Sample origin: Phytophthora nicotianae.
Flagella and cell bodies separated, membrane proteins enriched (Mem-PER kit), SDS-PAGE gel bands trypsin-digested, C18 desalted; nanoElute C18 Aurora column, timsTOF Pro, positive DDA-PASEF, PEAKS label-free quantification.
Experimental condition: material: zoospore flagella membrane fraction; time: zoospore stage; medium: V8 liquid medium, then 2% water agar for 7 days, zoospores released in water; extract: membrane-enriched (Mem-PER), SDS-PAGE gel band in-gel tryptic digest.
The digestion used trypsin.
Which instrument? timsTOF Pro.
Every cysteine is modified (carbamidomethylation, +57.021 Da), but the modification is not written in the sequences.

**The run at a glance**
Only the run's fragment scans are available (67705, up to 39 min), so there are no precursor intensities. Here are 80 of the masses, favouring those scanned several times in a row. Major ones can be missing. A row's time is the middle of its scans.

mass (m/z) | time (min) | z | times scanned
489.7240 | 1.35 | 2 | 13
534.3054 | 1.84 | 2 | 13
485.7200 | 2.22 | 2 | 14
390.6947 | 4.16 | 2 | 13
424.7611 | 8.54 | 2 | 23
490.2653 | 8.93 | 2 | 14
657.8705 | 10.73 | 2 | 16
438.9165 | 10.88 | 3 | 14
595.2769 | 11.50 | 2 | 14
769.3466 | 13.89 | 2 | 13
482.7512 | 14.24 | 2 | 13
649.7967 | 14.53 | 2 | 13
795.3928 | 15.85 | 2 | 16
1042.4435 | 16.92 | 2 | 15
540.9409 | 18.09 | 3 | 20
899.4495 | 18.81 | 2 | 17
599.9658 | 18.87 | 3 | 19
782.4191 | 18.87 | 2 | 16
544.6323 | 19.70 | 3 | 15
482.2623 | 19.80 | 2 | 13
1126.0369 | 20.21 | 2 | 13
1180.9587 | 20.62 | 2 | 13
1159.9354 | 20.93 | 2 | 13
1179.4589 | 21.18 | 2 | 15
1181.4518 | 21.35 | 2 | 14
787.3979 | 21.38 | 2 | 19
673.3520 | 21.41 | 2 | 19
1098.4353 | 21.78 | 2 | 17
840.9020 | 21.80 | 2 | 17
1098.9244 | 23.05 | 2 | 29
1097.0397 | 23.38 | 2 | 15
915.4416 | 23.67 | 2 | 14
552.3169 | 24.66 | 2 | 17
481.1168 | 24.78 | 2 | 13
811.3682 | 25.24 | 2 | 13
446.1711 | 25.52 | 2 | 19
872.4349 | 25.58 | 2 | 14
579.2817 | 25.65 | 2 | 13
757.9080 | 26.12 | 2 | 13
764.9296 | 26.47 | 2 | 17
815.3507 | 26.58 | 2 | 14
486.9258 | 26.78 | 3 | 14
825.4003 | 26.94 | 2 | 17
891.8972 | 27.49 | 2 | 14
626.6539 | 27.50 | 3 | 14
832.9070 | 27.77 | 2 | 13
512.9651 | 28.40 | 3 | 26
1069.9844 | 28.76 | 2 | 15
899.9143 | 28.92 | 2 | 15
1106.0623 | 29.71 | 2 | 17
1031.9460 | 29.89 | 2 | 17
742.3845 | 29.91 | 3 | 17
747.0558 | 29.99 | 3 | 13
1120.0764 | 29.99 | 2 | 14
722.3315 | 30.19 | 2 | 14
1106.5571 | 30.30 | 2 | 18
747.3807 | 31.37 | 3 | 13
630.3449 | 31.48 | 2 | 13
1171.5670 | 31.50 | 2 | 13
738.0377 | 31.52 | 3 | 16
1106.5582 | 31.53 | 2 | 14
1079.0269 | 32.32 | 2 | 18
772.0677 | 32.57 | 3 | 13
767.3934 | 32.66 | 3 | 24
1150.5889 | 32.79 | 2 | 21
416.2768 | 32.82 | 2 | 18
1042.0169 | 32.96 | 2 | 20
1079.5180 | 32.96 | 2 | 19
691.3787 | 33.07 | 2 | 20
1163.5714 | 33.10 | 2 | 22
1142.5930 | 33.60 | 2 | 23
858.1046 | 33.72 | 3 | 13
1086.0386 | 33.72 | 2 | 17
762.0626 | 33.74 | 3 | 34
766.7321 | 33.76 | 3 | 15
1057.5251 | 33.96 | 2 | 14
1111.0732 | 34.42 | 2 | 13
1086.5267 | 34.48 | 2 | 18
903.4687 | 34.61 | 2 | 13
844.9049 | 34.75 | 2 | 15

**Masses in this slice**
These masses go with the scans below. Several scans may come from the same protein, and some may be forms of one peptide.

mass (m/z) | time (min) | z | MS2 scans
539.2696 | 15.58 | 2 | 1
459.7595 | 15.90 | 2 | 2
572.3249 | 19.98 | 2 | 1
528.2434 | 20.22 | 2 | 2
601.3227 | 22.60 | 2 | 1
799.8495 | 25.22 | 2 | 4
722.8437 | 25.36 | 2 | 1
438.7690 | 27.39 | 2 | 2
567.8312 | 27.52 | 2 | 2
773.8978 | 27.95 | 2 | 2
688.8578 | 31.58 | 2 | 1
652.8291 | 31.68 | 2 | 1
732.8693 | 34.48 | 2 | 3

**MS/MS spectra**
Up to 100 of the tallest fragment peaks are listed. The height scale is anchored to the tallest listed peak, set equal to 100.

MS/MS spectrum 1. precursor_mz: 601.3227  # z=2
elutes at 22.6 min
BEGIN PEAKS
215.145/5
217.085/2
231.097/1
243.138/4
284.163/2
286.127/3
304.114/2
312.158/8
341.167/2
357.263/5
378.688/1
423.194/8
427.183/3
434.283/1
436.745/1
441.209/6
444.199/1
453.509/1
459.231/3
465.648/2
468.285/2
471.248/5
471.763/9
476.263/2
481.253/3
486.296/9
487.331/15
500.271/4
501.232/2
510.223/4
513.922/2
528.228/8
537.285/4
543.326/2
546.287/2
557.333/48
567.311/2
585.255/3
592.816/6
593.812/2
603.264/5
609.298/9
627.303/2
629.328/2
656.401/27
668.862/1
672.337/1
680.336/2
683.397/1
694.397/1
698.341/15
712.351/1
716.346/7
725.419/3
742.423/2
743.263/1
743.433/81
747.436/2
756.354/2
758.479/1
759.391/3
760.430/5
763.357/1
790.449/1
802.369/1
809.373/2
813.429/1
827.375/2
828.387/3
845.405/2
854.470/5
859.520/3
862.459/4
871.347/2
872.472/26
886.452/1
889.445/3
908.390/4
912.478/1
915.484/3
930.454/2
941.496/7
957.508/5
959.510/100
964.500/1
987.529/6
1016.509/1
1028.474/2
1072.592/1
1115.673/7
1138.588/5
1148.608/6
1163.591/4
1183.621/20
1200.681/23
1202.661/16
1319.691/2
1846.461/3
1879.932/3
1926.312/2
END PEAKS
Proposed peptide: ELSESVAELPK [99%]
Peaks accounted for:
y9: 959.510
y7: 743.433
y5: 557.333
y6: 656.401
y8: 872.472
b7-H2O: 698.341
y4: 486.296
b5-H2O: 528.228
b3-H2O: 312.158
y9-H2O: 941.496
b7: 716.346
prec-NH3(2+): 592.816
y8-H2O: 854.470
y9-H2O(2+): 471.248
b2: 243.138
y7-H2O: 725.419
b8-H2O: 827.375
int SE: 217.085
y4-H2O: 468.285
int SES: 304.114
b6-H2O: 627.303
b8: 845.405
y10: 1072.592
y8(2+): 436.745

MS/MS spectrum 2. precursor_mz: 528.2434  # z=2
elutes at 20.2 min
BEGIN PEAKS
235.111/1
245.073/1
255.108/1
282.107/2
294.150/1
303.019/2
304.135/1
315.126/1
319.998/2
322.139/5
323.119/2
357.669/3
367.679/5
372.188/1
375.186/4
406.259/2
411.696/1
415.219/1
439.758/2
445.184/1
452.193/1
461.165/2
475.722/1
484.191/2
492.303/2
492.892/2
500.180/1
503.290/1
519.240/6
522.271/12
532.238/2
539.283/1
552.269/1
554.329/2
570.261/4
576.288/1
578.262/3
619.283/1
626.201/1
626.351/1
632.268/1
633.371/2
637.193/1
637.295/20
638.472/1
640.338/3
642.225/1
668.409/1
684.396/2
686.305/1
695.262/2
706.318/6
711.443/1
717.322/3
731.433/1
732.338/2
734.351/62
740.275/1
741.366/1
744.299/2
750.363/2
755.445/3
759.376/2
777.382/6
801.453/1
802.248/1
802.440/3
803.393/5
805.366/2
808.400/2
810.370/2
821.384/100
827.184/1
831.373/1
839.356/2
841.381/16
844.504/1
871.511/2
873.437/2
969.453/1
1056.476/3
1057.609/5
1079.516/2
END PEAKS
Proposed peptide: SFSPDFAER [90%]
Peaks accounted for:
y7: 821.384
y6: 734.351
y5: 637.295
y4: 522.271
prec-H2O(2+): 519.240
y6(2+): 367.679
b3: 322.139
y6-NH3: 717.322
a3: 294.150
y8-H2O(2+): 475.722
b2: 235.111
b3-H2O: 304.135
y5-H2O: 619.283

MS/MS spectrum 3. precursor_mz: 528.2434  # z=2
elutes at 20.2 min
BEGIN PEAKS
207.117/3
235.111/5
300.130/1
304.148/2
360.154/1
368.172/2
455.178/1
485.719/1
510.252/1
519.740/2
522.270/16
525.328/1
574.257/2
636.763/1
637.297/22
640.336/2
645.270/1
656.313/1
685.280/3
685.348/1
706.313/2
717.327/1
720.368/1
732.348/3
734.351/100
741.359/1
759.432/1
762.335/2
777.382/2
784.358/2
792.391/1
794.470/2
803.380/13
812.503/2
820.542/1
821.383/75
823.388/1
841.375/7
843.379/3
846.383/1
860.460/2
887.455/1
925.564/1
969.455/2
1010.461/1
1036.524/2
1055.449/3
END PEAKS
Same precursor as scan 2 and at about the same time. Shared peaks include scan 2's b2, y4, y5, y6 and y7.
Proposed peptide: SFSPDFAER [99%]
Peaks accounted for:
y6: 734.351
y7: 821.383
y5: 637.297
y4: 522.270
y7-H2O: 803.380
b2: 235.111
a2: 207.117
y6-NH3: 717.327

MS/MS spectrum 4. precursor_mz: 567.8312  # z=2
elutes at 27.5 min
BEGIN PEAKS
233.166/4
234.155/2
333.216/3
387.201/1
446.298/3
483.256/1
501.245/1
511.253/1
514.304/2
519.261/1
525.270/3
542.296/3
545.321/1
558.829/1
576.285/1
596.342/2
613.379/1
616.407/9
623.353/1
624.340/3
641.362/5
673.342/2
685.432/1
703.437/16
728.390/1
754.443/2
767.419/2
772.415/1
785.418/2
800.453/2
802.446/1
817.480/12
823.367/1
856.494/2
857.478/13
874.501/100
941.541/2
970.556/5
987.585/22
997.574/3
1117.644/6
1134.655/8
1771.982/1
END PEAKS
Proposed peptide: FLGNSGLLVSK [98%]
Peaks accounted for:
y9: 874.501
y10: 987.585
y7: 703.437
y9-NH3: 857.478
y8: 817.480
y6: 616.407
prec: 1134.655
y10-NH3: 970.556
a2: 233.166
y4: 446.298
y3: 333.216
y8-NH3: 800.453
y9-H2O: 856.494
b8-NH3: 785.418
b8: 802.446
b6: 576.285
b5: 519.261
y7-H2O: 685.432
b5-H2O: 501.245
prec-H2O(2+): 558.829

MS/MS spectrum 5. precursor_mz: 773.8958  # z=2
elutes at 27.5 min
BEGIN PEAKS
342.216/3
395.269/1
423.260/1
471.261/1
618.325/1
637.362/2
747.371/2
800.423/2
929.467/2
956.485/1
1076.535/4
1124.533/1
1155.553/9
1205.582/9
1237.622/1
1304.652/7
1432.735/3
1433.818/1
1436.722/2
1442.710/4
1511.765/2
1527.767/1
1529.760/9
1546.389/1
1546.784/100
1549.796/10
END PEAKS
Proposed peptide: NKVEFEYVDLYK [99%]
Peaks accounted for:
prec: 1546.784
y9: 1205.582
y10: 1304.652
y8: 1076.535
y11: 1432.735
b3: 342.216
y7: 929.467
y6: 800.423
y5: 637.362
b6: 747.371
b5: 618.325
b4: 471.261
b9: 1124.533
b10: 1237.622
y3: 423.260

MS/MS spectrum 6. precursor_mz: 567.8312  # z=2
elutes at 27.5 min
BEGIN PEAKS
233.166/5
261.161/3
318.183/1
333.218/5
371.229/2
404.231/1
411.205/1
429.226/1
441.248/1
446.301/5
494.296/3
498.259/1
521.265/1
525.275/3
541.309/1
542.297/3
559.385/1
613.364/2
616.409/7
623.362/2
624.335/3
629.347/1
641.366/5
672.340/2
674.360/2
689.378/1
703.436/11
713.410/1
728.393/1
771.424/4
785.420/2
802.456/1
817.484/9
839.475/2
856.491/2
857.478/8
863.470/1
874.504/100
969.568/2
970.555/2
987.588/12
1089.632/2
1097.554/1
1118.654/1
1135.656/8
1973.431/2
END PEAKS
The same precursor as scan 4 and at about the same time. The peaks in common include scan 4's b8, y3, y4, y6, y7, y8, y9 and y10.
Proposed peptide: FLGNSGLLVSK [98%]
Peaks accounted for:
y9: 874.504
y10: 987.588
y7: 703.436
y8: 817.484
y9-NH3: 857.478
y6: 616.409
y4: 446.301
a2: 233.166
y3: 333.218
y10(2+): 494.296
b2: 261.161
y9-H2O: 856.491
y10-H2O: 969.568
int SGLL: 371.229
b7-NH3: 672.340
b8-NH3: 785.420
b3: 318.183
b8: 802.456
y5: 559.385

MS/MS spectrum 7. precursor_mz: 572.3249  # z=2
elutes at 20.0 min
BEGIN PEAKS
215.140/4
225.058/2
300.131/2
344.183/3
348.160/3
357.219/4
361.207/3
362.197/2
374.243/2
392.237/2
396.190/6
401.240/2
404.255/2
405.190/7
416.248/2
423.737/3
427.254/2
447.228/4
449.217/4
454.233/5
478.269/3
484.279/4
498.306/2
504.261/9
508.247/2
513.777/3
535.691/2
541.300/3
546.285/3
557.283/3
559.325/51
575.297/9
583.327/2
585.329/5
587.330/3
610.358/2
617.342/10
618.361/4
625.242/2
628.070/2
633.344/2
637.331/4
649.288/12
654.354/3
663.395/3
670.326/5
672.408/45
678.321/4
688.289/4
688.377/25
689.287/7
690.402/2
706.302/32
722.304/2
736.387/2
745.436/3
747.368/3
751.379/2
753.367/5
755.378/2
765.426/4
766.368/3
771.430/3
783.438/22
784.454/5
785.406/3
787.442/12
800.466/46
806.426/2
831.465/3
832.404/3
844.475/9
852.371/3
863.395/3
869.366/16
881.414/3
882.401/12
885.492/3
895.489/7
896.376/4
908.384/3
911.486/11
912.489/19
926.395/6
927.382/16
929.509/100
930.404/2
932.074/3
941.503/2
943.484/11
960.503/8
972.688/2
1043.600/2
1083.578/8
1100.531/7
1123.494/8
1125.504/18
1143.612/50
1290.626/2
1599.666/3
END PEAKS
Proposed peptide: TLEQLGQNLK [99%]
Peaks accounted for:
y8: 929.509
y5: 559.325
y7: 800.466
y6: 672.408
y7-NH3: 783.438
y8-NH3: 912.489
b5: 585.329
b4-H2O: 454.233
int LEQL: 484.279
b2: 215.140
y3-NH3: 357.219
b3: 344.183
y3: 374.243
int GQN: 300.131

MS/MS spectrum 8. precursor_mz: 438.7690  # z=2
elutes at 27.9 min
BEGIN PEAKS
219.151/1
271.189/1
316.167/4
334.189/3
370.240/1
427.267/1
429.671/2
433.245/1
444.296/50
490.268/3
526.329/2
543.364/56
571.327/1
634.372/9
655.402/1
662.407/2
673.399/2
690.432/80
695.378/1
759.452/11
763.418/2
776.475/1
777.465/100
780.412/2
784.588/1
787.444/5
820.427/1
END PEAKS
Proposed peptide: VSFVGVLR [99%]
Peaks accounted for:
y7: 777.465
y6: 690.432
y5: 543.364
y4: 444.296
y7-H2O: 759.452
b3-H2O: 316.167
b5: 490.268
y4-NH3: 427.267
b4: 433.245
b6-H2O: 571.327

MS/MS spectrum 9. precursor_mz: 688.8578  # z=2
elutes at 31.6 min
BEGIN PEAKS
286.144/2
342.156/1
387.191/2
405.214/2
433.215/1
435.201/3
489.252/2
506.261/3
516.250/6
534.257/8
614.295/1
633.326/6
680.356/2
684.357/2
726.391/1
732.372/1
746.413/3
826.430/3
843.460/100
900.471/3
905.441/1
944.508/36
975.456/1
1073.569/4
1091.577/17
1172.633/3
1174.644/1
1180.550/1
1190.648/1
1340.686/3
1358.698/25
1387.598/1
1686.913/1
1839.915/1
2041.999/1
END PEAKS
Proposed peptide: ADVFTPIEETVR [99%]
Peaks accounted for:
y7: 843.460
y8: 944.508
y9: 1091.577
b5: 534.257
y5: 633.326
b5-H2O: 516.250
y9-H2O: 1073.569
y6: 746.413
a5: 506.261
y7-NH3: 826.430
y10-H2O: 1172.633
prec-NH3(2+): 680.356
a4: 405.214
b3: 286.144
b4: 433.215
y10: 1190.648
b7-H2O: 726.391

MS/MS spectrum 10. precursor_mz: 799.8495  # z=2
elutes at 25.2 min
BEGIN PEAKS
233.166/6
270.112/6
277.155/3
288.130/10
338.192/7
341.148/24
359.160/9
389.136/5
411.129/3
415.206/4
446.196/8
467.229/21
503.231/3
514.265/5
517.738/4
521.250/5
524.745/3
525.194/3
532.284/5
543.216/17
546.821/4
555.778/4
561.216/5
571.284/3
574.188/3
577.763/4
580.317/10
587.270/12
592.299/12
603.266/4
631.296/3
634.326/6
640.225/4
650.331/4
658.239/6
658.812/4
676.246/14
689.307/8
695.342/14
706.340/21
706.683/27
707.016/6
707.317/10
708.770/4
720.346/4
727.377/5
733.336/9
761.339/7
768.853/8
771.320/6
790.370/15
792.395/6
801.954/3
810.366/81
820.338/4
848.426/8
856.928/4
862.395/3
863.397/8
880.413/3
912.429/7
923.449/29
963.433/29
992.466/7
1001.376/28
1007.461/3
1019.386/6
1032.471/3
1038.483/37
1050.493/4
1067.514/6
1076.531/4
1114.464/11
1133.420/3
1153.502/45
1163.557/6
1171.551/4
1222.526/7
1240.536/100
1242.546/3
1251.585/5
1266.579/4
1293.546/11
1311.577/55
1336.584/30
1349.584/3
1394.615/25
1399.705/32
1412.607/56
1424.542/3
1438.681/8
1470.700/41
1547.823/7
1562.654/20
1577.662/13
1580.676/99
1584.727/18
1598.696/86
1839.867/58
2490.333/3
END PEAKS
Proposed peptide: DATASDDIDDIEYR [99%]
Peaks accounted for:
y10: 1240.536
prec: 1598.696
y6: 810.366
y12: 1412.607
y11: 1311.577
y9: 1153.502
y8: 1038.483
y7: 923.449
b10-H2O: 1001.376
y12-H2O: 1394.615
b4-H2O: 341.148
y3: 467.229
b6-H2O: 543.216
y5: 695.342
b7: 676.246
b11-H2O: 1114.464
y11-H2O: 1293.546
y4: 580.317
b4: 359.160
y13-H2O(2+): 733.336
b5: 446.196
y10-H2O: 1222.526
b7-H2O: 658.239
b8-H2O: 771.320
b3-H2O: 270.112
b10: 1019.386
b6: 561.216

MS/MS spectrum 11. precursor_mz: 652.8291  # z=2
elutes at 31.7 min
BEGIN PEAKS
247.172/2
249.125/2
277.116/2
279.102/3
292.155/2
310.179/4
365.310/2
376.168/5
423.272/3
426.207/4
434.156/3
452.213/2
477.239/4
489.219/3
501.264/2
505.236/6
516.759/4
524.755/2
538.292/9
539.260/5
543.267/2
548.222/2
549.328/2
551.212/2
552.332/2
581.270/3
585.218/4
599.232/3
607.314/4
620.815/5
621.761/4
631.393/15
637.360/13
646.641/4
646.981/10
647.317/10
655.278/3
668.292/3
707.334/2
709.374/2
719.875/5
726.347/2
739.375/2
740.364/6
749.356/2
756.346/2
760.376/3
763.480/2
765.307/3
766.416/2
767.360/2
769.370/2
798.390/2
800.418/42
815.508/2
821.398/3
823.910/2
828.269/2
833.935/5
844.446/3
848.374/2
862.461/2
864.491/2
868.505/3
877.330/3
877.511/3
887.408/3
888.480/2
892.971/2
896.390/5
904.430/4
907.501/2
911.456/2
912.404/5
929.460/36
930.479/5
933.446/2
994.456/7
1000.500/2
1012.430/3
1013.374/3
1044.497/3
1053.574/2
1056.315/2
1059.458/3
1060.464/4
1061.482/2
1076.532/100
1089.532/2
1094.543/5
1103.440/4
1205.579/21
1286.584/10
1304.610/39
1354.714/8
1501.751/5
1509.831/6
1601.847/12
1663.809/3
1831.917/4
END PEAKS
Relative to scan 5, the neutral mass is about 242.13 Da lighter. Shared peaks include scan 5's y5, y6, y7, y8 and y9. Moved by the same mass: scan 5's b6 to 505.236 (b4 here).
Proposed peptide: VEFEYVDLYK [99%]
Peaks accounted for:
y8: 1076.532
y6: 800.418
y7: 929.460
y9: 1205.579
y5: 637.360
y4: 538.292
b4: 505.236
a4: 477.239
y2: 310.179
b5: 668.292
y7-H2O: 911.456
b6-H2O: 749.356
b6: 767.360

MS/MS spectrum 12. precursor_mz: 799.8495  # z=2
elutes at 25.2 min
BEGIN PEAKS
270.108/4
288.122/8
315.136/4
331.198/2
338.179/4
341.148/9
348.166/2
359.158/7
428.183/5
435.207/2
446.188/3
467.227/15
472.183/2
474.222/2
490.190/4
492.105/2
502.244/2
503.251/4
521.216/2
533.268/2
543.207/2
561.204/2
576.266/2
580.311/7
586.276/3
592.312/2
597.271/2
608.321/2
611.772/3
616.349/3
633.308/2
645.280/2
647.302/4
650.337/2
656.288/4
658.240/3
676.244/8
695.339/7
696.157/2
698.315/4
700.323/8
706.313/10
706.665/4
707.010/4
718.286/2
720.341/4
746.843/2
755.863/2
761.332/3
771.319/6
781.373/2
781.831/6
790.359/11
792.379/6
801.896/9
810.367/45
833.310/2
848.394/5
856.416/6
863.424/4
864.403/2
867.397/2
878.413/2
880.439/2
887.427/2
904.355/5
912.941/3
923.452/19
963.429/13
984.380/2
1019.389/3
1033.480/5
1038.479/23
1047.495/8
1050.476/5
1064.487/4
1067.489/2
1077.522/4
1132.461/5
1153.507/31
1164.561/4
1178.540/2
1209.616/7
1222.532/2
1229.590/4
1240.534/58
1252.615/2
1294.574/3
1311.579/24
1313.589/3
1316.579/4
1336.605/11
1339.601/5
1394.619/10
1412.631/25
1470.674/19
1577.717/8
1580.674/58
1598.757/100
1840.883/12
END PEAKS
The same precursor as scan 10 and at about the same time. Recurring here: scan 10's y5, y6, y7, y8, y9, y10, y11 and y12.
Proposed peptide: DATASDDIDDIEYR [99%]
Peaks accounted for:
y10: 1240.534
y6: 810.367
y9: 1153.507
y12: 1412.631
y11: 1311.579
y8: 1038.479
y7: 923.452
y3: 467.227
y12-H2O: 1394.619
b4-H2O: 341.148
b7: 676.244
b3: 288.122
y4: 580.311
b4: 359.158
y5: 695.339
b8-H2O: 771.319
b5-H2O: 428.183
b9: 904.355
b11: 1132.461
y11(2+): 656.288
b3-H2O: 270.108
y2: 338.179
b5: 446.188
y10-H2O(2+): 611.772
b7-H2O: 658.240
b10: 1019.389
y10-H2O: 1222.532
b6-H2O: 543.207

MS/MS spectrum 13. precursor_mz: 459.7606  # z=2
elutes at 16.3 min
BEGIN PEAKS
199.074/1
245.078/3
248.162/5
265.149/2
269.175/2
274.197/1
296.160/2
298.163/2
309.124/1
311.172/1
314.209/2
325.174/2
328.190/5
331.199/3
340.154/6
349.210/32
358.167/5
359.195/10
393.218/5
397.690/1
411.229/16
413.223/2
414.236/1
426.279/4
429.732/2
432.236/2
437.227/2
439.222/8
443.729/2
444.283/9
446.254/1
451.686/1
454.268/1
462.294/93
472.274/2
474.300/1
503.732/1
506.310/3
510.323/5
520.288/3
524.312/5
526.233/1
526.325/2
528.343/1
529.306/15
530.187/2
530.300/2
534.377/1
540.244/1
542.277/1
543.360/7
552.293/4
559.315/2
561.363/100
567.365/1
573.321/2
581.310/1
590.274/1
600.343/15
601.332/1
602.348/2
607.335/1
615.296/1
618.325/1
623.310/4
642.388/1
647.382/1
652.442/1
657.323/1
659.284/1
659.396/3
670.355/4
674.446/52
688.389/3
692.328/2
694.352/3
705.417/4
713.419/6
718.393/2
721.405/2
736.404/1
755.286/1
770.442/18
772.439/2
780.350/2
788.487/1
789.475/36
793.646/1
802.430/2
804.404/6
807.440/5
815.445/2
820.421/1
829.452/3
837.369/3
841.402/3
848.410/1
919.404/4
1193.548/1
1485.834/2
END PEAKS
Proposed peptide: EDLVITTK [85%]; else EDLVLTTK [15%]
These differ only by I and L, which have the same mass.
Peaks accounted for (best match):
y5: 561.363
y4: 462.294
y6: 674.446
y7: 789.475
y3: 349.210
y4-H2O: 444.283
b4-H2O: 439.222
b3-H2O: 340.154
y2: 248.162
int DLV: 328.190
y3-H2O: 331.199
b2: 245.078
int VIT: 314.209

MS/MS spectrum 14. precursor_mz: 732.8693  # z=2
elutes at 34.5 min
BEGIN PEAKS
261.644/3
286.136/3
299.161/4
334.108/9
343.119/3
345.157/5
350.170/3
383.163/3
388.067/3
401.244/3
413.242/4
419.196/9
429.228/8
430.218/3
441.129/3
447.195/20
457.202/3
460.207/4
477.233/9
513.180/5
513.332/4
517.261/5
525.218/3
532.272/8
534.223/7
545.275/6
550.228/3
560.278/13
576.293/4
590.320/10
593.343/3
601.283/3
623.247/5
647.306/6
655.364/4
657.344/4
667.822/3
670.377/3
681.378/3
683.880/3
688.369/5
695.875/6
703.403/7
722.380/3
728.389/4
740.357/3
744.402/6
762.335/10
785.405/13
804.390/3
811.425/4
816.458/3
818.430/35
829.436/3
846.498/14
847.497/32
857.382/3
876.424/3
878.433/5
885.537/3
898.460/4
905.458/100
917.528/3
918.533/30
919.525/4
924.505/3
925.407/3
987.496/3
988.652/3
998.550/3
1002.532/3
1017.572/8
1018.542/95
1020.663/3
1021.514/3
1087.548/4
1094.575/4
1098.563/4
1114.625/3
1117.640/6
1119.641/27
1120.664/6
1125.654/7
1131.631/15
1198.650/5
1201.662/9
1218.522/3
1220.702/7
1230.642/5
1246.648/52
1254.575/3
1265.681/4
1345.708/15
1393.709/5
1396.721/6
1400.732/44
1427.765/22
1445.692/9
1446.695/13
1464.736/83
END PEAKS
Proposed peptide: no peptide assigned

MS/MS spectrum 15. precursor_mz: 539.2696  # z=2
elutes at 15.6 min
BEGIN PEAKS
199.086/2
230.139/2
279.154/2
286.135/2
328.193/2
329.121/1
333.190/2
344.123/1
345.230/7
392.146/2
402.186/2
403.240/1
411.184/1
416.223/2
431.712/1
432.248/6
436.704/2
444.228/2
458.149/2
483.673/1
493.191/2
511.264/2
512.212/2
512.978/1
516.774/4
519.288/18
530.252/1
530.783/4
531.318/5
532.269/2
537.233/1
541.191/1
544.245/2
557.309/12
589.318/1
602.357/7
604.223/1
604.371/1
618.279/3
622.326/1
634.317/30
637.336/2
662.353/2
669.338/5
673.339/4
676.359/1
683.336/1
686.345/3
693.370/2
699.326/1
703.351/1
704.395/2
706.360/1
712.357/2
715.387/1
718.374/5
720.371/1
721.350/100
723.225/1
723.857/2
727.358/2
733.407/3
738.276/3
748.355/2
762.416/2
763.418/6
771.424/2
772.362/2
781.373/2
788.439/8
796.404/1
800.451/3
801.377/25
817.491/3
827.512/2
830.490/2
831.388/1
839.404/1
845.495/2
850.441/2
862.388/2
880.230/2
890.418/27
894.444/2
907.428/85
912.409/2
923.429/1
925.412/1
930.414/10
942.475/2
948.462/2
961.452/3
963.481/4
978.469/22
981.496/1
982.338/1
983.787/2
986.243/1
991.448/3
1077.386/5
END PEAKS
Proposed peptide: VAWSDSVASR [99%]
Peaks accounted for:
y7: 721.350
y8: 907.428
y6: 634.317
y9: 978.469
y5: 519.288
y9-NH3: 961.452
b4: 444.228
y3: 333.190

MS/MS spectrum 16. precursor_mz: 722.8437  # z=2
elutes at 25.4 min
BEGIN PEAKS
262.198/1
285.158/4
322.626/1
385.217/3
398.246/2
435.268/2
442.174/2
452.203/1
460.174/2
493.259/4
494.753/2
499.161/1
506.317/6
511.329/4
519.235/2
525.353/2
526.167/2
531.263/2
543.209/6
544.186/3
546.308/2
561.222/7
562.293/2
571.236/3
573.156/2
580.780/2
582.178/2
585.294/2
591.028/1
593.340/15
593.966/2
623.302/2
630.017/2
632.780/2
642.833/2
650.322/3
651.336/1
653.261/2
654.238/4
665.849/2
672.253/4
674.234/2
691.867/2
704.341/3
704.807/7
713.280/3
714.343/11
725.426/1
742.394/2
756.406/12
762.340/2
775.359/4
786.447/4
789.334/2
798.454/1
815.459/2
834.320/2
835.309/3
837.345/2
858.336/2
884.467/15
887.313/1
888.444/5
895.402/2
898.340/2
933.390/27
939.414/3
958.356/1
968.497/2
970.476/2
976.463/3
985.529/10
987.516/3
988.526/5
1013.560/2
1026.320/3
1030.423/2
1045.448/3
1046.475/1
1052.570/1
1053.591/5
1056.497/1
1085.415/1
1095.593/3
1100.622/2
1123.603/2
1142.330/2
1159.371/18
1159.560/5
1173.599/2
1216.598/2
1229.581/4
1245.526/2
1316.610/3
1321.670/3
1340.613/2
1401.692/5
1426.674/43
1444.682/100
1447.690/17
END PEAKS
Proposed peptide: QSDETQYSAFLR [99%]
Peaks accounted for:
prec: 1444.682
y5: 593.340
y7: 884.467
y6: 756.406
y8: 985.529
b5: 561.222
y4: 506.317
b5-H2O: 543.209
b6-NH3: 672.253
y10: 1229.581
y8(2+): 493.259
y11: 1316.610
b7-NH3: 835.309
b5-NH3: 544.186
b4: 460.174
y3: 435.268
y8-NH3: 968.497
b7-H2O: 834.320

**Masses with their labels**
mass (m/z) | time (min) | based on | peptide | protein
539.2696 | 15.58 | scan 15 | VAWSDSVASR | Uncharacterized protein (W2IRW0)
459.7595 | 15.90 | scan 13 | EDLVITTK | Voltage-gated potassium channel subunit beta (A0A0W8CCI2)
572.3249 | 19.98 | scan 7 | TLEQLGQNLK | Voltage-gated potassium channel subunit beta (A0A0W8CCI2)
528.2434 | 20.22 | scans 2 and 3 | SFSPDFAER | Voltage-gated potassium channel subunit beta (A0A0W8CCI2)
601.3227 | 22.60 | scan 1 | ELSESVAELPK | Sodium/hydrogen exchanger (A0A0W8BD95)
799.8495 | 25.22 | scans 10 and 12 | DATASDDIDDIEYR | Sodium/hydrogen exchanger (A0A0W8BD95)
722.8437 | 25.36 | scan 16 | QSDETQYSAFLR | Uncharacterized protein (W2IRW0)
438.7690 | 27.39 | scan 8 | VSFVGVLR | Sodium/hydrogen exchanger (A0A0W8BD95)
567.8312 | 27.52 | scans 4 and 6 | FLGNSGLLVSK | Voltage-gated potassium channel subunit beta (A0A0W8CCI2)
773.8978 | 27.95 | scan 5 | NKVEFEYVDLYK | Voltage-gated potassium channel subunit beta (A0A0W8CCI2)
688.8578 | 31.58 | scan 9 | ADVFTPIEETVR | a variant or close relative of Voltage-gated potassium channel subunit beta (A0A0W8CCI2)
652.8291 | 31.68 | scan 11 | VEFEYVDLYK | Voltage-gated potassium channel subunit beta (A0A0W8CCI2)
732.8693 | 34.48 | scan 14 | not assigned | -

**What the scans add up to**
- Scans 1, 8, 10 and 12: 3 peptides of Sodium/hydrogen exchanger (AM587_10014765, A0A0W8BD95). These scans cover residues 79-103 and 180-187 of its 911 residues.
- Scans 2, 3, 4, 5, 6, 7, 9, 11 and 13: 7 peptides of Voltage-gated potassium channel subunit beta (AM587_10013680, A0A0W8CCI2) or of its close relatives.
- Scans 15 and 16: 2 peptides of Uncharacterized protein (L916_11880, W2IRW0). These scans cover residues 651-660 and 768-779 of its 812 residues.